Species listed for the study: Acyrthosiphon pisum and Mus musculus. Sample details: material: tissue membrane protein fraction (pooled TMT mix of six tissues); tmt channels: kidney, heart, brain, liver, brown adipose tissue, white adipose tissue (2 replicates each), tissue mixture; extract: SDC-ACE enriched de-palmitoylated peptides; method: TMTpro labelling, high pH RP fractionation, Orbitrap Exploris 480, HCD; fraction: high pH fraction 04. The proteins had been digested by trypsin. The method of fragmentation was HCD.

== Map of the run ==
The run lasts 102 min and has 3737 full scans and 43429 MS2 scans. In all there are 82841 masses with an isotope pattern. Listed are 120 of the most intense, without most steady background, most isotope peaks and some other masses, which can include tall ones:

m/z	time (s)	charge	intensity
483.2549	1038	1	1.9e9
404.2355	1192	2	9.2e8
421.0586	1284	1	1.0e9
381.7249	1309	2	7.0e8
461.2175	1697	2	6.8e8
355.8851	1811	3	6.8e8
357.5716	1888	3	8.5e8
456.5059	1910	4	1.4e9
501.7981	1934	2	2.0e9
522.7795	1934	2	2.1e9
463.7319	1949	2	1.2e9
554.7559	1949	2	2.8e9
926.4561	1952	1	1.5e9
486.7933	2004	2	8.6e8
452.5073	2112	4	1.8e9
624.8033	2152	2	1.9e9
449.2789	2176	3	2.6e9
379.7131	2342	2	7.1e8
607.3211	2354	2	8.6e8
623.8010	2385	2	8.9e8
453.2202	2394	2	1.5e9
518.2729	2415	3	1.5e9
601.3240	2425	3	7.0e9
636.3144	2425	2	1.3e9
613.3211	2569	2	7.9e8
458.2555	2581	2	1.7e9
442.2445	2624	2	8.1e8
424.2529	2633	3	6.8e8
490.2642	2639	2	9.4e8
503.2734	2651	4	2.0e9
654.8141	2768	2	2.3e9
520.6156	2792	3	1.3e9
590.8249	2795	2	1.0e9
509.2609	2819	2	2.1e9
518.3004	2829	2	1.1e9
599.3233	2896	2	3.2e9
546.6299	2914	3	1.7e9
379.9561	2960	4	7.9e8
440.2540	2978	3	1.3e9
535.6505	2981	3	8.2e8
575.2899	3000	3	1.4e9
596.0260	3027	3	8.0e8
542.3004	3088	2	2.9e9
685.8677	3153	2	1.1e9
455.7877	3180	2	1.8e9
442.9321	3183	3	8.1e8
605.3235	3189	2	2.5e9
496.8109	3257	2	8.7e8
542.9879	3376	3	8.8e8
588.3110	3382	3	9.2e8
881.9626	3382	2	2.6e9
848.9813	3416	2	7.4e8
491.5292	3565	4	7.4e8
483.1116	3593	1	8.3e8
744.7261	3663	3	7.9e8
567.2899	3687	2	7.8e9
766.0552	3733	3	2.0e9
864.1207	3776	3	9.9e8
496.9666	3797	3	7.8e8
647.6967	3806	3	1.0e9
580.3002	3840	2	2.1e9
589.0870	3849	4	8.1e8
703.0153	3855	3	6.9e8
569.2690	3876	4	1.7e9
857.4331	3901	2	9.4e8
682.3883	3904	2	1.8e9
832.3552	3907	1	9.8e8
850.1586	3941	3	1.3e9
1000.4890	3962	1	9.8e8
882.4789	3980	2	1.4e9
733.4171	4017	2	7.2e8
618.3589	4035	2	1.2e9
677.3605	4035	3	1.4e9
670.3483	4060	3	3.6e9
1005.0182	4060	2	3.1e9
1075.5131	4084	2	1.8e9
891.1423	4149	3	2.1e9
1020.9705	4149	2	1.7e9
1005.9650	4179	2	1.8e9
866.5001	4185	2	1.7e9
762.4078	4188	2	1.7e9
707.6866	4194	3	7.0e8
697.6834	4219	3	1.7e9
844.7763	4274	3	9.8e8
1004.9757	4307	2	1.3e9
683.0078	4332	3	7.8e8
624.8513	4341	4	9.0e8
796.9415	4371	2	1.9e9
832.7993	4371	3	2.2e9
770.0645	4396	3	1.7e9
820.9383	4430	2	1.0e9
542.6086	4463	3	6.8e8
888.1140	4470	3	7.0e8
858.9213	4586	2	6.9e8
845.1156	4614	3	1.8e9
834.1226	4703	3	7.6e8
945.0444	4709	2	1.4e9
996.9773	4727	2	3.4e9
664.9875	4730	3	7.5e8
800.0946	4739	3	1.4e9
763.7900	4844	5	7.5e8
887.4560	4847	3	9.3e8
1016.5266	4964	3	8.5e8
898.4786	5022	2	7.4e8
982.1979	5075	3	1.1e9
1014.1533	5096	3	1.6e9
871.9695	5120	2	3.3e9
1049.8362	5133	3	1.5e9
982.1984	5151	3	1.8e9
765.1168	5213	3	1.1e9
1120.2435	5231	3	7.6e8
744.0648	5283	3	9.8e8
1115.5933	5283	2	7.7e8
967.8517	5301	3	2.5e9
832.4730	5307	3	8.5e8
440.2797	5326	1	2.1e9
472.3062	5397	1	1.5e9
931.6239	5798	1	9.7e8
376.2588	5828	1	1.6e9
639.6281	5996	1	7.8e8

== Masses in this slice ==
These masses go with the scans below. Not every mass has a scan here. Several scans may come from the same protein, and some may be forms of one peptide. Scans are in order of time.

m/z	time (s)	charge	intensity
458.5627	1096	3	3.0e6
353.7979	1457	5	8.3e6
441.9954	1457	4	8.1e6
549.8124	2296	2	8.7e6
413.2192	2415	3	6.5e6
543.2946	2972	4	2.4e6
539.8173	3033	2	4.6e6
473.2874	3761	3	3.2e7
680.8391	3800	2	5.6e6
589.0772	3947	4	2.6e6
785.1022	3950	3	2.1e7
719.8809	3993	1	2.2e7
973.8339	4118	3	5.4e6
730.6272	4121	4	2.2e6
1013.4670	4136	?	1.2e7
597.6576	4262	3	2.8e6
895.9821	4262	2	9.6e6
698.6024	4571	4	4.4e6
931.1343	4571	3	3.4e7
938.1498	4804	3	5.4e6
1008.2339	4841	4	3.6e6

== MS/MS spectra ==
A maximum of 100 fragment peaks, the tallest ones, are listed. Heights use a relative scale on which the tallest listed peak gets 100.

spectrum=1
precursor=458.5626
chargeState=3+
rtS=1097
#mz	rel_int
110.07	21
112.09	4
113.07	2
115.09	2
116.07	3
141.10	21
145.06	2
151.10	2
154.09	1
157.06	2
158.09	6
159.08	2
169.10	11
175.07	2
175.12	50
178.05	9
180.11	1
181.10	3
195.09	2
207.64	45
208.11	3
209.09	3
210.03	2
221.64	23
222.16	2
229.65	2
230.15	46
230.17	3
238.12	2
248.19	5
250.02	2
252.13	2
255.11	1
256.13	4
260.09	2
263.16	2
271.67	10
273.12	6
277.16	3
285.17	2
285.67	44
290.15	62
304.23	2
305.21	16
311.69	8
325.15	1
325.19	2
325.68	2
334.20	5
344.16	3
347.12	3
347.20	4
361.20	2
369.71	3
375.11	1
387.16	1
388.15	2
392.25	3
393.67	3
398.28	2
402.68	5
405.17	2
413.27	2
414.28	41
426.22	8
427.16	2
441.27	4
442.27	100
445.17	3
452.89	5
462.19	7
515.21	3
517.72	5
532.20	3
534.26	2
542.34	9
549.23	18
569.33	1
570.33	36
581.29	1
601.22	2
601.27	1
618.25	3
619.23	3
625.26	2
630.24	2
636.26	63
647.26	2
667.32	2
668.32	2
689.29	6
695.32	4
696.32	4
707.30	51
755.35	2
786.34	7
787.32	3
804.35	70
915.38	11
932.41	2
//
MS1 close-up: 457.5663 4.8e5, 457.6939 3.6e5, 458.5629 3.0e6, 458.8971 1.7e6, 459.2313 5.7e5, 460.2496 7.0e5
Proposed peptide: [+304.2071]-HQPASSGDDR
Posterior probability: 0.99
Peak assignments: 442.27: b1 | 804.35: y8 | 636.26: y6 | 290.15: y2 | 707.30: y7 | 175.12: y1 | 285.67: b2²⁺ | 414.28: a1 | 570.33: b2 | 221.64: b1²⁺ | 110.07: H immonium | 141.10: int PA-CO | 549.23: y5 | 305.21: cleaved tag | 169.10: int PA | 915.38: y9-NH3 | 542.34: a2 | 462.19: y4 | 786.34: y8-H2O | 158.09: y1-NH3 | 273.12: y2-NH3 | 689.29: y7-H2O | 402.68: y8²⁺ | 452.89: parent-NH3³⁺ | 334.20: b3²⁺ | 256.13: int PAS | 112.09: R-NH3 immonium | 619.23: y6-NH3 | 618.25: y6-H2O | 787.32: y8-NH3 | 393.67: y8-H2O²⁺ | 445.17: y4-NH3 | 277.16: b2-NH3²⁺ | 369.71: b4²⁺ | 515.21: int PASSGD | 347.12: int SSGD | 532.20: y5-NH3 | 534.26: b8-NH3²⁺ | 361.20: b4-NH3²⁺ | 159.08: int AS | 238.12: int PAS-H2O | 932.41: y9 | 260.09: int SGD | 325.68: b3-NH3²⁺ | 388.15: y3-NH3 | 157.06: int SS-H2O | 325.19: b3-H2O²⁺ | 405.17: y3 | 175.07: int SS | 145.06: int SG | 375.11: int SGDD | 387.16: y3-H2O

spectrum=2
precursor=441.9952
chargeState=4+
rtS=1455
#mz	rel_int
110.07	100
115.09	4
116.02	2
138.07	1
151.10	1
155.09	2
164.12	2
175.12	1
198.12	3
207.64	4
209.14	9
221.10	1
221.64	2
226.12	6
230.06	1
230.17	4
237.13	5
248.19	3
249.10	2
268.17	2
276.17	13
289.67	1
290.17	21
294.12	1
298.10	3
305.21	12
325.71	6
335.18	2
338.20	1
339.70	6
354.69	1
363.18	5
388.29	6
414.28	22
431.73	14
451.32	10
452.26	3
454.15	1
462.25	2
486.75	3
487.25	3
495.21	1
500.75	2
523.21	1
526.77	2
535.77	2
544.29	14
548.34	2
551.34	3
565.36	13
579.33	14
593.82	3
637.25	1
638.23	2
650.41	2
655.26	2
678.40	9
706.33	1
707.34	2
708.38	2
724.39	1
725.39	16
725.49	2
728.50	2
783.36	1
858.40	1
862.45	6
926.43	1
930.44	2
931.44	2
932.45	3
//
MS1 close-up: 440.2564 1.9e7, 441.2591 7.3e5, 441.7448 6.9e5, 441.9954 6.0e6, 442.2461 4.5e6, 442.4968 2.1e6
Proposed peptide: [+304.2071]-HHVPQHC[+57.0215]NK[+304.2071]
Posterior probability: 0.99
Peak assignments: 110.07: H immonium | 414.28: a1 | 290.17: b2²⁺ | 725.39: y3 | 579.33: b2 | 431.73: y4²⁺ | 544.29: y6²⁺ | 565.36: y2 | 305.21: cleaved tag | 451.32: y1 | 678.40: b3 | 209.14: int HV-CO | 226.12: int PQ | 862.45: y4 | 339.70: b3²⁺ | 363.18: int PQH | 237.13: int HV | 551.34: a2 | 487.25: y5-NH3²⁺ | 452.26: b5²⁺ | 298.10: int HC[+57.0215] | 198.12: int PQ-CO | 593.82: y7²⁺ | 650.41: a3 | 535.77: y6-NH3²⁺ | 548.34: y2-NH3 | 221.64: b1²⁺ | 462.25: int HVPQ | 523.21: int PQHC[+57.0215] | 637.25: int PQHC[+57.0215]N | 354.69: y3-NH3²⁺

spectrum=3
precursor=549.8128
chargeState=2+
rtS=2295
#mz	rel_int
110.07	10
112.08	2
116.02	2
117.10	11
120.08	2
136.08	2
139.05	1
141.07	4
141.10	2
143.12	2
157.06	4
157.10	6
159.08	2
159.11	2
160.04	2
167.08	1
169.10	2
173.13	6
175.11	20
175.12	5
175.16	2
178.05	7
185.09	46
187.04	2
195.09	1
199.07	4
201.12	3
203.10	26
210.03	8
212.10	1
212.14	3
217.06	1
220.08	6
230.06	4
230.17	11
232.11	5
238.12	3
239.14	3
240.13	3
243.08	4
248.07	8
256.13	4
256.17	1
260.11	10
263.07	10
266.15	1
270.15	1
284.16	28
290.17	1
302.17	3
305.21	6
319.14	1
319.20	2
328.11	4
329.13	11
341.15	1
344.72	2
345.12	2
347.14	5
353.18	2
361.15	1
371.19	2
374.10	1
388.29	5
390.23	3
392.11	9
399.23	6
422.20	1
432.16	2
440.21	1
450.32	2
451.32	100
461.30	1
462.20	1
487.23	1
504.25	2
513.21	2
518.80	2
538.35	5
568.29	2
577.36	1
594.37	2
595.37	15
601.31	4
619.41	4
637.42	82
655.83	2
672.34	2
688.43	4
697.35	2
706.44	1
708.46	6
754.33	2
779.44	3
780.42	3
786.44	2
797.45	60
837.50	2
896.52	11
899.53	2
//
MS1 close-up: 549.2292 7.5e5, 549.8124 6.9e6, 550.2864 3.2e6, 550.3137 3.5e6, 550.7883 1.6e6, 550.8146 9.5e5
Proposed peptide: TTVC[+57.0215]SVK[+304.2071]
Posterior probability: 0.80
Peak assignments: 451.32: y1 | 637.42: y3 | 797.45: y4 | 185.09: b2-H2O | 284.16: b3-H2O | 203.10: b2 | 175.11: a2 | 329.13: int VC[+57.0215]S-H2O | 896.52: y5 | 260.11: int VC[+57.0215] | 248.07: int C[+57.0215]S | 305.21: cleaved tag | 173.13: int TV-CO | 220.08: int C[+57.0215]S-CO | 399.23: y4²⁺ | 232.11: int VC[+57.0215]-CO | 347.14: int VC[+57.0215]S | 230.06: int C[+57.0215]S-H2O | 619.41: y3-H2O | 780.42: y4-NH3 | 779.44: y4-H2O | 302.17: b3 | 390.23: y4-H2O²⁺ | 201.12: int TV | 462.20: b4 | 361.15: int TVC[+57.0215]

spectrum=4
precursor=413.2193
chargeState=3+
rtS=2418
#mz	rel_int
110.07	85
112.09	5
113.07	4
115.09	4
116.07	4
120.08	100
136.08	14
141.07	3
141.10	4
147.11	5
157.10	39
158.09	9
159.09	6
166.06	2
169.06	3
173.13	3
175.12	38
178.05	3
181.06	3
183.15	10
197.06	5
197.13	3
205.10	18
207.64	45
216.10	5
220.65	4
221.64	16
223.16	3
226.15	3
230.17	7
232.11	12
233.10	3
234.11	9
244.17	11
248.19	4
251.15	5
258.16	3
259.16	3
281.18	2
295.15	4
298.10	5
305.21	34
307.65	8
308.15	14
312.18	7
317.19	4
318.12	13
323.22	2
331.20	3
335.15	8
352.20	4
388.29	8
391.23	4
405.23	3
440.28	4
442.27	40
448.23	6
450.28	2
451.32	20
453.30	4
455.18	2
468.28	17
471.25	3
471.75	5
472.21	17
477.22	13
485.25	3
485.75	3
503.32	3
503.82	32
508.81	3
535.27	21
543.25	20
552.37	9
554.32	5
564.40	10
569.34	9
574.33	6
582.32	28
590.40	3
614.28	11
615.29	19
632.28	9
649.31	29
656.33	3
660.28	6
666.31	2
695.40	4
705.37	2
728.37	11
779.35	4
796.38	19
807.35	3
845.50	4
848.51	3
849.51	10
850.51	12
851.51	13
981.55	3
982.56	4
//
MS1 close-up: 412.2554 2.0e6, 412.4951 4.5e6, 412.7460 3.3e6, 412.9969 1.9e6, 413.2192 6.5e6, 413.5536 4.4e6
Proposed peptide: [+304.2071]-YNLAC[+57.0215]HR
Posterior probability: 0.99
Peak assignments: 110.07: H immonium | 175.12: y1 | 305.21: cleaved tag | 582.32: b2 | 543.25: y4 | 468.28: b1 | 472.21: y3 | 136.08: Y immonium | 158.09: y1-NH3 | 312.18: y2 | 112.09: R-NH3 immonium | 554.32: a2 | 440.28: a1 | 295.15: y2-NH3 | 695.40: b3 | 656.33: y5 | 455.18: y3-NH3

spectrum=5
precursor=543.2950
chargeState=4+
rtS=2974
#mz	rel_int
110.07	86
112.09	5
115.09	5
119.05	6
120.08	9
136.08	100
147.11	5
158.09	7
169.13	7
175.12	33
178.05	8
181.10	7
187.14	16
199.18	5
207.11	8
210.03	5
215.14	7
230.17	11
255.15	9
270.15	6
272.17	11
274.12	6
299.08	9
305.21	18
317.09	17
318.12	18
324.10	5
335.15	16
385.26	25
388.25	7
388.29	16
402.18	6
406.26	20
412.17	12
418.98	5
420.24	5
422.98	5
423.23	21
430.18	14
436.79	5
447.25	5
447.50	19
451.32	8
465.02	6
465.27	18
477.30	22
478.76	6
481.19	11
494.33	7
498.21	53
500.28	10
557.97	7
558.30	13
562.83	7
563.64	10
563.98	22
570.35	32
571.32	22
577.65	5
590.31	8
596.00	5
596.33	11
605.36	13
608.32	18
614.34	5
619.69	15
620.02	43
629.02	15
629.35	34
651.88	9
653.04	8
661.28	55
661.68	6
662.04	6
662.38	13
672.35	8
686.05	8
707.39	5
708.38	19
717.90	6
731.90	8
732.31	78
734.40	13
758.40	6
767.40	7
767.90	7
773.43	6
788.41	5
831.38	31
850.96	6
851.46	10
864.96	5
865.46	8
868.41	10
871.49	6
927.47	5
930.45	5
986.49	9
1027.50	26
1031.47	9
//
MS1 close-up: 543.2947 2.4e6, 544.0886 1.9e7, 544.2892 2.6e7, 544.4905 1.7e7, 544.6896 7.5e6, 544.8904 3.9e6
Proposed peptide: [+304.2071]-DSTVK[+304.2071]YC[+57.0215]HADIPR
Posterior probability: 0.99
Peak assignments: 136.08: Y immonium | 110.07: H immonium | 175.12: y1 | 570.35: b5²⁺ | 385.26: y3 | 571.32: y5 | 708.38: y6 | 305.21: cleaved tag | 608.32: b3 | 272.17: y2 | 868.41: y7 | 500.28: y4 | 1031.47: y8 | 651.88: b6²⁺ | 255.15: y2-NH3 | 731.90: b7²⁺ | 590.31: b3-H2O | 158.09: y1-NH3 | 707.39: b4 | 420.24: b1 | 112.09: R-NH3 immonium
Likely co-fragmented peptide: [+304.2071]-TAQEHDK[+304.2071]RDPVVAYYC[+57.0215]R, charge 5, m/z 544.09; its peaks: 335.15: y2 | 477.30: b2 | 498.21: y3 | 605.36: b3 | 661.28: y4 | 732.31: y5 | 734.40: b4 | 831.38: y6 | 930.45: y7 | 986.49: b6 | 1027.50: y8

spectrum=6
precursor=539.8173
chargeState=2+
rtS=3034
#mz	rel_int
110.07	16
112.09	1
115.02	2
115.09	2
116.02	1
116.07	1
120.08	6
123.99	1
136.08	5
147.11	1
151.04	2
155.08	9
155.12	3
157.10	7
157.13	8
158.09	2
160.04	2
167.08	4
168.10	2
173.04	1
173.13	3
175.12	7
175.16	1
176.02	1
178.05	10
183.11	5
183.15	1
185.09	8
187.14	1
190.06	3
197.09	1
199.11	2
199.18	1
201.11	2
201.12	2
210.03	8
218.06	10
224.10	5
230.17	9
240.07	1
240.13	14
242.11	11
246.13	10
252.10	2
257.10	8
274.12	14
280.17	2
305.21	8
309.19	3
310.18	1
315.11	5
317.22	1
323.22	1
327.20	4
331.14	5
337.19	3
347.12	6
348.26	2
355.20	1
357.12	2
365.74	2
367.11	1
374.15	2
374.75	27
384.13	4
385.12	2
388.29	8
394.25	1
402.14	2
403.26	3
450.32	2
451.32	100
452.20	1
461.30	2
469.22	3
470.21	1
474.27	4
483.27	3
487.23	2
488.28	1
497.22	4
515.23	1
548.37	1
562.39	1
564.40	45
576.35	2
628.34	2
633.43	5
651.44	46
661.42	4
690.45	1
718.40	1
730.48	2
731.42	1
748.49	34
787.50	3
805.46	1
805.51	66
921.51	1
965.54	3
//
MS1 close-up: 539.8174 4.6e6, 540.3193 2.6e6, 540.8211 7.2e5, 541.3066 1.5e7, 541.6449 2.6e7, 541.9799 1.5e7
Proposed peptide: IC[+57.0215]GPSLK[+304.2071]
Posterior probability: 0.99
Peak assignments: 451.32: y1 | 805.51: y5 | 651.44: y3 | 564.40: y2 | 748.49: y4 | 374.75: y4²⁺ | 274.12: b2 | 242.11: int GPS | 246.13: a2 | 218.06: int C[+57.0215]G | 155.08: int GP | 305.21: cleaved tag | 185.09: int PS | 157.10: int PS-CO | 224.10: int GPS-H2O | 183.11: int SL-H2O | 315.11: int C[+57.0215]GP | 633.43: y3-H2O | 331.14: b3 | 497.22: b5-H2O | 474.27: y6-H2O²⁺ | 167.08: int PS-H2O | 787.50: y5-H2O | 173.13: int SL-CO | 965.54: y6 | 483.27: y6²⁺ | 403.26: y5²⁺ | 190.06: int C[+57.0215]G-CO | 487.23: a5 | 730.48: y4-H2O | 365.74: y4-H2O²⁺ | 201.12: int SL | 402.14: int C[+57.0215]GPS | 394.25: y5-H2O²⁺ | 515.23: b5 | 355.20: int GPSL

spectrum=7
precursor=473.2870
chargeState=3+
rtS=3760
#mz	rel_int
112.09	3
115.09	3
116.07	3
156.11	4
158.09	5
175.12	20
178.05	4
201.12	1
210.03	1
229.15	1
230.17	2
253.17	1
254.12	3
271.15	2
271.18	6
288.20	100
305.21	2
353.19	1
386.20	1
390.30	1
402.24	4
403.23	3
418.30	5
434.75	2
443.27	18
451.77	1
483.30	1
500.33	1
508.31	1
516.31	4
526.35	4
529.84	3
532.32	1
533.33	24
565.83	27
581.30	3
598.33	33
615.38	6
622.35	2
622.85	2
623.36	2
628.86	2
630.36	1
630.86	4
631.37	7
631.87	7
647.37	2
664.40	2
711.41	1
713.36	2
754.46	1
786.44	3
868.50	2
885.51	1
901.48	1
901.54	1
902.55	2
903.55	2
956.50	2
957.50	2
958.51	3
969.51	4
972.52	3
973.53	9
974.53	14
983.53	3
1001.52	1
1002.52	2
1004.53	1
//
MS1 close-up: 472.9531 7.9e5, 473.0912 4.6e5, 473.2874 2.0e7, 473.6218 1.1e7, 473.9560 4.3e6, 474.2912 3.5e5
Proposed peptide: [+304.2071]-LDNRVIDLR
Posterior probability: 0.99
Peak assignments: 288.20: y2 | 565.83: b7²⁺ | 533.33: b2 | 175.12: y1 | 443.27: y7²⁺ | 271.18: y2-NH3 | 615.38: y5 | 158.09: y1-NH3 | 418.30: b1 | 516.31: y4 | 402.24: b4²⁺ | 983.53: y8-NH3 | 112.09: R-NH3 immonium | 786.44: b4-NH3 | 403.23: y3 | 305.21: cleaved tag | 903.55: b5 M+1 | 647.37: b3 | 434.75: y7-NH3²⁺ | 271.15: int NR | 868.50: y7-NH3 | 902.55: b5 | 508.31: b6²⁺ | 483.30: int NRVI | 451.77: b5²⁺ | 390.30: a1 | 754.46: y6-NH3 | 386.20: y3-NH3

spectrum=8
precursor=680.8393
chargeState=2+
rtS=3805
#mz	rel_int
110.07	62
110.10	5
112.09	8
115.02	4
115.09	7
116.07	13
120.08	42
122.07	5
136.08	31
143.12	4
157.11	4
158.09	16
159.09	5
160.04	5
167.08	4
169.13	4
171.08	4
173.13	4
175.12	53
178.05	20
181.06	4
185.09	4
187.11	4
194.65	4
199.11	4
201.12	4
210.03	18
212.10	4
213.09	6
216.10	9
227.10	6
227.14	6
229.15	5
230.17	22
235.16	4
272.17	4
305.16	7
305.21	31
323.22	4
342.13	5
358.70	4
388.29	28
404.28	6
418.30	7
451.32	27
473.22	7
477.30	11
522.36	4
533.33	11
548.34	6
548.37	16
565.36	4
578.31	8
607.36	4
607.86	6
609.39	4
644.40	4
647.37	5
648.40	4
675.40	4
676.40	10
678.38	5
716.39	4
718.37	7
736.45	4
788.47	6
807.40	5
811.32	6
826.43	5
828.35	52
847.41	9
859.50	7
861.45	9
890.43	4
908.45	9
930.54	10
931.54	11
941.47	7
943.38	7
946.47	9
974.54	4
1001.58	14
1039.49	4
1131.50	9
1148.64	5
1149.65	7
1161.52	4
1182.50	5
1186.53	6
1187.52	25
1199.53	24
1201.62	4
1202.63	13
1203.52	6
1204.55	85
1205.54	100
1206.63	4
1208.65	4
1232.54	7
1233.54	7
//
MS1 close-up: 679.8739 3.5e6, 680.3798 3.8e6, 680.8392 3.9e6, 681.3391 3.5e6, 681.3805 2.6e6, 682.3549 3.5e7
Proposed peptide: [+304.2071]-LDNC[+57.0215]TMFR
Posterior probability: 0.99
Peak assignments: 175.12: y1 | 828.35: y6 | 120.08: F immonium | 305.21: cleaved tag | 158.09: y1-NH3 | 533.33: b2 | 908.45: b5 | 112.09: R-NH3 immonium | 943.38: y7 | 305.16: y2-NH3 | 418.30: b1 | 811.32: y6-NH3 | 807.40: b4 | 647.37: b3 | 1039.49: b6 | 890.43: b5-H2O | 157.11: y1-H2O

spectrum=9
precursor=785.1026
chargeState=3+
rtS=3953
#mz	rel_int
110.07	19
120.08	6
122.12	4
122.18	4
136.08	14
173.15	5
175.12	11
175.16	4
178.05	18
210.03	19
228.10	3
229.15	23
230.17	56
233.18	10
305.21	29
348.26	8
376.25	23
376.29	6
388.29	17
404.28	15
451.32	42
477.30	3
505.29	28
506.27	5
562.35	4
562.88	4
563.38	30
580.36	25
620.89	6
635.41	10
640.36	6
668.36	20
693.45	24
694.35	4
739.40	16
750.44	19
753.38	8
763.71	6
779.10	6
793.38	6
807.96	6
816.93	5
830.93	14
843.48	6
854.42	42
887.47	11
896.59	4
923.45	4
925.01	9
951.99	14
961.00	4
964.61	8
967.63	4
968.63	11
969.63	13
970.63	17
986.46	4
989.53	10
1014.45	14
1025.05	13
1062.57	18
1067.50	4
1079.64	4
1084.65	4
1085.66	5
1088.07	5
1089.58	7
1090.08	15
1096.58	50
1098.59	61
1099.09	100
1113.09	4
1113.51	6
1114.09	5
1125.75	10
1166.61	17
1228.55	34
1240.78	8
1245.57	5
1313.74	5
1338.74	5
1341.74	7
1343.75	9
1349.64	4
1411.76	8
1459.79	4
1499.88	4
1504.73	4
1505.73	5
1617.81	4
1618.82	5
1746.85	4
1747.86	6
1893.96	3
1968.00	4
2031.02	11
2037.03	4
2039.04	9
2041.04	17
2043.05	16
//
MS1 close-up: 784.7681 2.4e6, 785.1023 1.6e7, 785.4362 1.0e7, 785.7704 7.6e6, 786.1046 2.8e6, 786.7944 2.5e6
Proposed peptide: [+304.2071]-AEYADC[+57.0215]VDK[+304.2071]LEK[+304.2071]
Posterior probability: 0.99
Peak assignments: 854.42: b5 | 451.32: y1 | 1228.55: b8 | 563.38: y4²⁺ | 305.21: cleaved tag | 505.29: b2 | 580.36: y2 | 693.45: y3 | 376.25: b1 | 668.36: b3 | 750.44: y7²⁺ | 739.40: b4 | 830.93: b9²⁺ | 1014.45: b6 | 136.08: Y immonium | 951.99: b11²⁺ | 887.47: b10²⁺ | 1125.75: y4 | 989.53: y11²⁺ | 925.01: y10²⁺ | 348.26: a1 | 1240.78: y5 | 620.89: y5²⁺ | 807.96: y8²⁺ | 843.48: y9²⁺ | 779.10: parent-H2O³⁺ | 640.36: a3 | 986.46: a6 | 562.35: y2-H2O | 1499.88: y7 | 477.30: a2

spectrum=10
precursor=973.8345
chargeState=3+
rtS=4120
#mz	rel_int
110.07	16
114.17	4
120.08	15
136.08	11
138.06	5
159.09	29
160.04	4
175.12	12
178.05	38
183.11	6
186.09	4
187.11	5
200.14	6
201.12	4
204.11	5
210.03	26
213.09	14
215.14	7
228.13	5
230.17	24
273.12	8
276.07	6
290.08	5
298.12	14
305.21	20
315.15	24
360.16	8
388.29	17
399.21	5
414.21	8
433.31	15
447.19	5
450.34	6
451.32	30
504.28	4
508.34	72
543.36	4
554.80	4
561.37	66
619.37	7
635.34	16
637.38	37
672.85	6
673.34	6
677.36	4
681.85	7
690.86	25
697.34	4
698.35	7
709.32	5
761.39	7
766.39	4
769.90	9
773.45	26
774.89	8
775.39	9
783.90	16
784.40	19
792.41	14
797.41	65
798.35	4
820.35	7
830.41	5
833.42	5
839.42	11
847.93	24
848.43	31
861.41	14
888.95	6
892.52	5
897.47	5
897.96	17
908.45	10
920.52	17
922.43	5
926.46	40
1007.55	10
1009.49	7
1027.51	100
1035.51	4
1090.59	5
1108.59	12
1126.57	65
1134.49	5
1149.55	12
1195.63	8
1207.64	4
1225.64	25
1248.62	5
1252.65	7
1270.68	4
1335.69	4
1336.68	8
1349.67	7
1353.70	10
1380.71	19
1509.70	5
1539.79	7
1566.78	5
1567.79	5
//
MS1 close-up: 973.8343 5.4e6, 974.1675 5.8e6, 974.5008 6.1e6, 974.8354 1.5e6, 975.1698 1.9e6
Proposed peptide: K[+304.2071]QPDFSTSGQWQVVTEC[+57.0215]EGK[+304.2071]
Posterior probability: 0.99
Peak assignments: 1027.51: y6 | 508.34: y2 | 561.37: b2 | 797.41: y4 | 1126.57: y7 | 926.46: y5 | 637.38: y3 | 848.43: b12²⁺ M+1 | 451.32: y1 | 159.09: W immonium | 773.45: b4 | 1225.64: y8 | 690.86: b10²⁺ | 847.93: b12²⁺ | 315.15: int QW | 305.21: cleaved tag | 784.40: b11²⁺ M+1 | 1380.71: b10 | 920.52: b5 | 783.90: b11²⁺ | 433.31: y1-H2O | 120.08: F immonium | 213.09: int PD | 1108.59: b7 | 839.42: b12-NH3²⁺ | 1353.70: y9 | 908.45: y5-H2O | 1007.55: b6 | 775.39: b11-H2O²⁺ M+1 | 360.16: int PDF | 273.12: int SGQ | 774.89: b11-H2O²⁺ | 414.21: int WQV | 1195.63: b8 | 1336.68: y9-NH3 | 619.37: y3-H2O | 1252.65: b9 | 1009.49: y6-H2O | 681.85: b10-H2O²⁺ | 761.39: y10-H2O²⁺ | 1539.79: y10 | 200.14: int QV-CO | 888.95: b13-NH3²⁺ | 183.11: int VT-H2O | 228.13: int QV | 1090.59: b7-H2O | 1567.79: b11 M+1 | 447.19: int PDFS | 290.08: int EC[+57.0215] | 1566.78: b11 | 892.52: a5 | 399.21: y4²⁺ | 1207.64: y8-H2O | 554.80: b7²⁺ | 186.09: int GQ | 543.36: b2-H2O | 504.28: b6²⁺ | 201.12: int VT | 1335.69: y9-H2O

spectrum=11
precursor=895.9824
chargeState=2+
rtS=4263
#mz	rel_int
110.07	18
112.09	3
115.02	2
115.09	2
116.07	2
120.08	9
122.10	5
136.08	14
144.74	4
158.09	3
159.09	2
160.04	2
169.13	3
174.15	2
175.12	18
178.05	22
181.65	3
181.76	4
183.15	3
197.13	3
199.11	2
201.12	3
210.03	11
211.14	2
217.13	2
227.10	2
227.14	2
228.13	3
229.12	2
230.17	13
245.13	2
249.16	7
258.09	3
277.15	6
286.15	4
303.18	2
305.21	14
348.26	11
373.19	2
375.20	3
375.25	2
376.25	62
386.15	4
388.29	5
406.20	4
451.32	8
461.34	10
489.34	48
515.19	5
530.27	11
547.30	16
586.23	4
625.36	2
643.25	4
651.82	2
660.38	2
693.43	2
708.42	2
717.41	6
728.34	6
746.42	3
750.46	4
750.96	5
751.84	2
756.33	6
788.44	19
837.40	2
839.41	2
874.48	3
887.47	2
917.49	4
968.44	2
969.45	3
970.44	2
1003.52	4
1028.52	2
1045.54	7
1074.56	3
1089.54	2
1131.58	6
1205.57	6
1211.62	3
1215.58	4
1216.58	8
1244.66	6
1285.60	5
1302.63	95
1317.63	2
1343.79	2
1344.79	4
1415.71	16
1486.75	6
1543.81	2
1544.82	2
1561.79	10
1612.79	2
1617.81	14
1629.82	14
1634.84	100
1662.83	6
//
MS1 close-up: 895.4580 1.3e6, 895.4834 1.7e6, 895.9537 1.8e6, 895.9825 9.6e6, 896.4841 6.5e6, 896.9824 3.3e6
Proposed peptide: [+304.2071]-AIPC[+57.0215]QEAGLPFQR
Posterior probability: 0.99
Peak assignments: 1302.63: y11 | 376.25: b1 | 489.34: b2 | 788.44: y7 | 175.12: y1 | 1415.71: y12 | 547.30: y4 | 305.21: cleaved tag | 348.26: a1 | 530.27: y4-NH3 | 461.34: a2 | 120.08: F immonium | 1045.54: y9 | 717.41: y6 | 1131.58: b8 | 1244.66: b9 | 1205.57: y10 | 515.19: int PC[+57.0215]QE | 1285.60: y11-NH3 | 917.49: y8 | 386.15: int PC[+57.0215]Q | 1003.52: b6 | 643.25: int PC[+57.0215]QEAG | 286.15: y2-NH3 | 586.23: int PC[+57.0215]QEA | 746.42: b4 | 183.15: int IP-CO | 258.09: int PC[+57.0215] | 1074.56: b7 | 158.09: y1-NH3 | 112.09: R-NH3 immonium | 874.48: b5 | 660.38: y5 | 373.19: int PFQ | 211.14: int IP | 303.18: y2 | 651.82: y11²⁺ | 887.47: parent-NH3²⁺ | 217.13: int PF-CO | 245.13: int PF | 1028.52: y9-NH3

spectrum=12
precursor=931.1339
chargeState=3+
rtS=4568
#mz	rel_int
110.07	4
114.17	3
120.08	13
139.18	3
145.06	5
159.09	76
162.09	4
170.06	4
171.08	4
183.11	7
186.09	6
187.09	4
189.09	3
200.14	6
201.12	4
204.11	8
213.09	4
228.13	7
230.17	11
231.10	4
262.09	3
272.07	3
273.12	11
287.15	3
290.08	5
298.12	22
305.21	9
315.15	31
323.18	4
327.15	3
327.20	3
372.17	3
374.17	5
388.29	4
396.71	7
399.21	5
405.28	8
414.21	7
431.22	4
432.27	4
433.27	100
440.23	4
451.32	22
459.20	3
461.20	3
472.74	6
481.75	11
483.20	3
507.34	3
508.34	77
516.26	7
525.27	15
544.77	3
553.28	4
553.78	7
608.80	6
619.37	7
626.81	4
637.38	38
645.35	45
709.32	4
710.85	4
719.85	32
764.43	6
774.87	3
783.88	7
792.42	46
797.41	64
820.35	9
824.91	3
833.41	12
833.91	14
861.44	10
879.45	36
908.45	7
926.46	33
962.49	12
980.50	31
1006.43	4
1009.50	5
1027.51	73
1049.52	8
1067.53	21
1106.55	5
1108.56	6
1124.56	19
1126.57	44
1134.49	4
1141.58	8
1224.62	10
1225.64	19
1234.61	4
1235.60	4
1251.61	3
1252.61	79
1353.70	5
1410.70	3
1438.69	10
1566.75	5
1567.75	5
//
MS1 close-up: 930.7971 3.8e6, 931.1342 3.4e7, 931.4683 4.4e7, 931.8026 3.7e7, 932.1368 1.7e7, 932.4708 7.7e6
Against scan 10, the neutral mass is about 128.10 Da lighter. The peaks in common include that scan's y3, y4, y4²⁺, y5, y6, y7, y8 and y9. Moved by the same mass: scan 10's b2 to 433.27 (b1 here), b4 to 645.35 (b3 here), b5 to 792.42 (b4 here), b6 to 879.45 (b5 here), b7 to 980.50 (b6 here).
Proposed peptide: [+304.2071]-QPDFSTSGQWQVVTEC[+57.0215]EGK[+304.2071]
Posterior probability: 0.99
Peak assignments: 433.27: b1 | 1252.61: b9 | 508.34: y2 | 159.09: W immonium | 1027.51: y6 | 797.41: y4 | 792.42: b4 | 645.35: b3 | 1126.57: y7 | 637.38: y3 | 879.45: b5 | 926.46: y5 | 980.50: b6 | 315.15: int QW | 451.32: y1 | 1067.53: b7 | 1124.56: b8 | 1225.64: y8 | 120.08: F immonium | 962.49: b6-H2O | 273.12: int SGQ | 861.44: b5-H2O | 1438.69: b10 | 1224.62: a9 | 305.21: cleaved tag | 1049.52: b7-H2O | 405.28: a1 | 908.45: y5-H2O | 414.21: int WQV | 228.13: int QV | 619.37: y3-H2O | 183.11: int VT-H2O | 764.43: a4 | 200.14: int QV-CO | 186.09: int GQ | 1108.56: y7-H2O | 145.06: int SG | 1567.75: b11 M+1 | 290.08: int EC[+57.0215] | 1566.75: b11 | 1106.55: b8-H2O | 1009.50: y6-H2O | 1353.70: y9 | 374.17: int TSGQ | 399.21: y4²⁺ | 231.10: int TE | 213.09: int PD | 1235.60: b9-H2O M+1 | 171.08: int ST-H2O | 1234.61: b9-H2O | 201.12: int VT | 189.09: int ST | 1410.70: a10 | 262.09: int EC[+57.0215]-CO | 287.15: int QW-CO | 372.17: int GQW | 459.20: int SGQW | 272.07: int EC[+57.0215]-H2O | 327.20: int QVV

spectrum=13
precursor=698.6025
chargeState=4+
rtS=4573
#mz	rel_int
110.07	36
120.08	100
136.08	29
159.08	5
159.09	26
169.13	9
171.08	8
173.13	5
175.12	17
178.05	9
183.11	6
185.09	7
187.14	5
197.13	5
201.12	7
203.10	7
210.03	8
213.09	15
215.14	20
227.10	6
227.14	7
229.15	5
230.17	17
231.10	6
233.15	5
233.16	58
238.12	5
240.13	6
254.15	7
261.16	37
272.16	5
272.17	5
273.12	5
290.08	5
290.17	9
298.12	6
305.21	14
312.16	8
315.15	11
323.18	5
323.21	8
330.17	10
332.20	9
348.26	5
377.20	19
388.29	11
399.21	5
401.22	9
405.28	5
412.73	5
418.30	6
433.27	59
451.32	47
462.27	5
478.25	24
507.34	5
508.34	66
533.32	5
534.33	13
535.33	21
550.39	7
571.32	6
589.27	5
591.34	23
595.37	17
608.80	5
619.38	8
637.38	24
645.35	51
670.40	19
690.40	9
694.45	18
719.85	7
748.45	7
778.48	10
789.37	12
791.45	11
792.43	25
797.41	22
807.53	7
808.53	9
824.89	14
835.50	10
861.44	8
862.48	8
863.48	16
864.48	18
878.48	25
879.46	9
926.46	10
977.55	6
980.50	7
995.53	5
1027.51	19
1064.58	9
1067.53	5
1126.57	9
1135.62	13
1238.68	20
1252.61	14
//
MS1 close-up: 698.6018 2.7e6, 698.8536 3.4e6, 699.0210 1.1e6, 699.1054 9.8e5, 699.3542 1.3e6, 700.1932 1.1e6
Same neutral mass as scan 12, in a different charge state and at about the same time. The peaks in common include scan 12's y1, y2, y3, y4, y4²⁺, y5, y6 and y7.
Proposed peptide: [+304.2071]-QPDFSTSGQWQVVTEC[+57.0215]EGK[+304.2071]
Posterior probability: 0.99
Peak assignments: 120.08: F immonium | 508.34: y2 | 433.27: b1 | 645.35: b3 | 451.32: y1 | 159.09: W immonium | 637.38: y3 | 797.41: y4 | 1027.51: y6 | 305.21: cleaved tag | 1252.61: b9 | 330.17: int VTE | 926.46: y5 | 1126.57: y7 | 312.16: int VTE-H2O | 619.38: y3-H2O | 861.44: b5-H2O | 980.50: b6 | 399.21: y4²⁺ | 1067.53: b7 | 273.12: int SGQ

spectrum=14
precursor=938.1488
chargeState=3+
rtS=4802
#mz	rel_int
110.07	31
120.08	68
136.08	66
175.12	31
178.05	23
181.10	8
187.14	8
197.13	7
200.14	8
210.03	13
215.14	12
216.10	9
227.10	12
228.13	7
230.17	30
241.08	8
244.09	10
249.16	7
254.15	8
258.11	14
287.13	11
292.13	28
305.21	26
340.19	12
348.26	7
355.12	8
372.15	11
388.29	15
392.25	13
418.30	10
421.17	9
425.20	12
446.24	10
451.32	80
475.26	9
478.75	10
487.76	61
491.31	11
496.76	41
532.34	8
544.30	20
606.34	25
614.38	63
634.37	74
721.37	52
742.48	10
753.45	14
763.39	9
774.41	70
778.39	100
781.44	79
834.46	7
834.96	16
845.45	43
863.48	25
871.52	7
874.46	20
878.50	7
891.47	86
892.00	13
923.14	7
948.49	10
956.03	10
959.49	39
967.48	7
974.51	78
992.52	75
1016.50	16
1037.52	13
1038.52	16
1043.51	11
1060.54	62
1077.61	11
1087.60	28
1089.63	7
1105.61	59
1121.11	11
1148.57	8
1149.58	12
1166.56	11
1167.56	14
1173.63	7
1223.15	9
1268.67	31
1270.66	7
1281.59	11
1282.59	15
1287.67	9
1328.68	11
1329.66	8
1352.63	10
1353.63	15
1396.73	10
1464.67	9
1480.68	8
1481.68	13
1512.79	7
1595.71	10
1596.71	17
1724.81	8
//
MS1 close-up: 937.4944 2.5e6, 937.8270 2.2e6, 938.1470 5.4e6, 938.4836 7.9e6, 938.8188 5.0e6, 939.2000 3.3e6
Proposed peptide: [+304.2071]-SVDDGITLYQENITNAC[+57.0215]YK[+304.2071]
Posterior probability: 0.99
Peak assignments: 778.39: b5 | 891.47: b6 | 451.32: y1 | 974.51: b7-H2O | 992.52: b7 | 774.41: y3 | 136.08: Y immonium | 614.38: y2 | 1060.54: y6 | 1105.61: b8 | 721.37: b4 | 845.45: y4 | 959.49: y5 | 1268.67: b9 | 292.13: int YQ | 1087.60: b8-H2O | 305.21: cleaved tag | 863.48: a6 | 606.34: b3 | 258.11: int QE | 392.25: b1 | 215.14: int IT | 491.31: b2 | 372.15: int QEN | 1077.61: a8 | 287.13: int TNA | 1043.51: y6-NH3 | 244.09: int EN | 1396.73: b10 | 216.10: int TN | 421.17: int YQE | 1287.67: y8 | 187.14: int IT-CO | 200.14: int NI-CO | 197.13: int IT-H2O | 1173.63: y7 | 228.13: int NI

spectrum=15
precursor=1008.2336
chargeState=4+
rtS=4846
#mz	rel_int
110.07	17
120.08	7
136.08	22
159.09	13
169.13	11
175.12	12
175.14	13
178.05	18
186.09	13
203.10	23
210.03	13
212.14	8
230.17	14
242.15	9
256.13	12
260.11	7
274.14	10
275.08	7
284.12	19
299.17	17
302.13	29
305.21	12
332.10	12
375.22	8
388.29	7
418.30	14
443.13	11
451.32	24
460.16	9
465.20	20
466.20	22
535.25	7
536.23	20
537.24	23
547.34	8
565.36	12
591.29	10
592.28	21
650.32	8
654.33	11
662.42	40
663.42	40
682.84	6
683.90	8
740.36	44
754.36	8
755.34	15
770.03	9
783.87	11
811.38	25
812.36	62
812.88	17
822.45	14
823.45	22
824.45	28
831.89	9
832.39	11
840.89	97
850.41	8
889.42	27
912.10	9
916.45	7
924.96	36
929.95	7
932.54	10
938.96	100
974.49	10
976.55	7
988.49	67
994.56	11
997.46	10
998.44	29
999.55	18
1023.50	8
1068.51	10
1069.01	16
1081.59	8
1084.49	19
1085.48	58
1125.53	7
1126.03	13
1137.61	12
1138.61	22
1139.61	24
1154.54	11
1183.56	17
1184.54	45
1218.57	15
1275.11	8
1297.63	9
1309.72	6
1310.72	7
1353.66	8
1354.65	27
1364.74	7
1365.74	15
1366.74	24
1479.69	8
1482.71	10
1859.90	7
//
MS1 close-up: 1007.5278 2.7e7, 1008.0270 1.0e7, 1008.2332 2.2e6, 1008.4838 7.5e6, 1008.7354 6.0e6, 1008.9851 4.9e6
Proposed peptide: [+304.2071]-M[+15.9949]AAAAAEASGPSC[+57.0215]SSAAAAAGAGAAGVSEWLVLRDGC[+57.0215]MR isolated at M+1
Posterior probability: 0.50
Could also be: [+304.2071]-MAAAAAEASGPSC[+57.0215]SSAAAAAGAGAAGVSEWLVLRDGC[+57.0215]M[+15.9949]R isolated at M+1 [0.05]
Peak assignments for the leading candidate: 938.96: y17²⁺ | 988.49: y8-H2O | 889.42: y7-H2O | 159.09: W immonium | 305.21: cleaved tag | 175.12: y1 | 974.49: y18²⁺ | 1859.90: y17-NH3 | 929.95: y17-H2O²⁺

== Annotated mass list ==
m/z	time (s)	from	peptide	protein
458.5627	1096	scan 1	[+304.2071]-HQPASSGDDR	Birc6
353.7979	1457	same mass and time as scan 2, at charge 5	[+304.2071]-HHVPQHC[+57.0215]NK[+304.2071]	Birc6
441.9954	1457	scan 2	[+304.2071]-HHVPQHC[+57.0215]NK[+304.2071]	Birc6
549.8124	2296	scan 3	TTVC[+57.0215]SVK[+304.2071] (uncertain)	Fmo5, if the peptide is right
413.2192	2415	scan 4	[+304.2071]-YNLAC[+57.0215]HR	Birc6
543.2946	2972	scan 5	[+304.2071]-DSTVK[+304.2071]YC[+57.0215]HADIPR	Sacs
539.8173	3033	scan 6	IC[+57.0215]GPSLK[+304.2071]	Fmo5
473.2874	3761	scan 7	[+304.2071]-LDNRVIDLR	Dars1
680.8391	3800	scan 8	[+304.2071]-LDNC[+57.0215]TMFR	Sacs
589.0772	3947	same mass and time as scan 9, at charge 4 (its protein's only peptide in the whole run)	[+304.2071]-AEYADC[+57.0215]VDK[+304.2071]LEK[+304.2071]	Nup188 (rests on one peptide)
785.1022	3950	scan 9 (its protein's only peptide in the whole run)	[+304.2071]-AEYADC[+57.0215]VDK[+304.2071]LEK[+304.2071]	Nup188 (rests on one peptide)
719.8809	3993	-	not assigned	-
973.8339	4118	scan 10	K[+304.2071]QPDFSTSGQWQVVTEC[+57.0215]EGK[+304.2071]	Fmo5
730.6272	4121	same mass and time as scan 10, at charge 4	K[+304.2071]QPDFSTSGQWQVVTEC[+57.0215]EGK[+304.2071]	Fmo5
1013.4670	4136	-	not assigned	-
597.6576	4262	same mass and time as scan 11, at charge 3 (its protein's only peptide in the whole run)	[+304.2071]-AIPC[+57.0215]QEAGLPFQR	Mpp3 (rests on one peptide)
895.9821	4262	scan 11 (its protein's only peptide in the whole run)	[+304.2071]-AIPC[+57.0215]QEAGLPFQR	Mpp3 (rests on one peptide)
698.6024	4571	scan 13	[+304.2071]-QPDFSTSGQWQVVTEC[+57.0215]EGK[+304.2071]	Fmo5
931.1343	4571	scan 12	[+304.2071]-QPDFSTSGQWQVVTEC[+57.0215]EGK[+304.2071]	Fmo5
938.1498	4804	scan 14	[+304.2071]-SVDDGITLYQENITNAC[+57.0215]YK[+304.2071]	Sacs
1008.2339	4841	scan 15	[+304.2071]-M[+15.9949]AAAAAEASGPSC[+57.0215]SSAAAAAGAGAAGVSEWLVLRDGC[+57.0215]MR isolated at M+1 (uncertain)	Birc6, if the peptide is right

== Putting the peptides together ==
- Scans 1, 2 and 4: 3 peptides of Dual E2 ubiquitin-conjugating enzyme/E3 ubiquitin-protein ligase BIRC6 (Birc6, O88738). These scans cover residues 319-328, 1942-1948 and 3690-3698 of its 4882 residues. Scan 15 may belong here too.
- Scans 5, 8 and 14: 3 peptides of Sacsin (Sacs, Q9JLC8). These scans cover residues 2305-2323, 2480-2492 and 2694-2701 of its 4582 residues.
- Scans 6, 10, 12 and 13: 3 peptides of Flavin-containing monooxygenase 5 (Fmo5, P97872). These scans cover residues 116-135 and 247-253 of its 533 residues. Scan 3 may belong here too.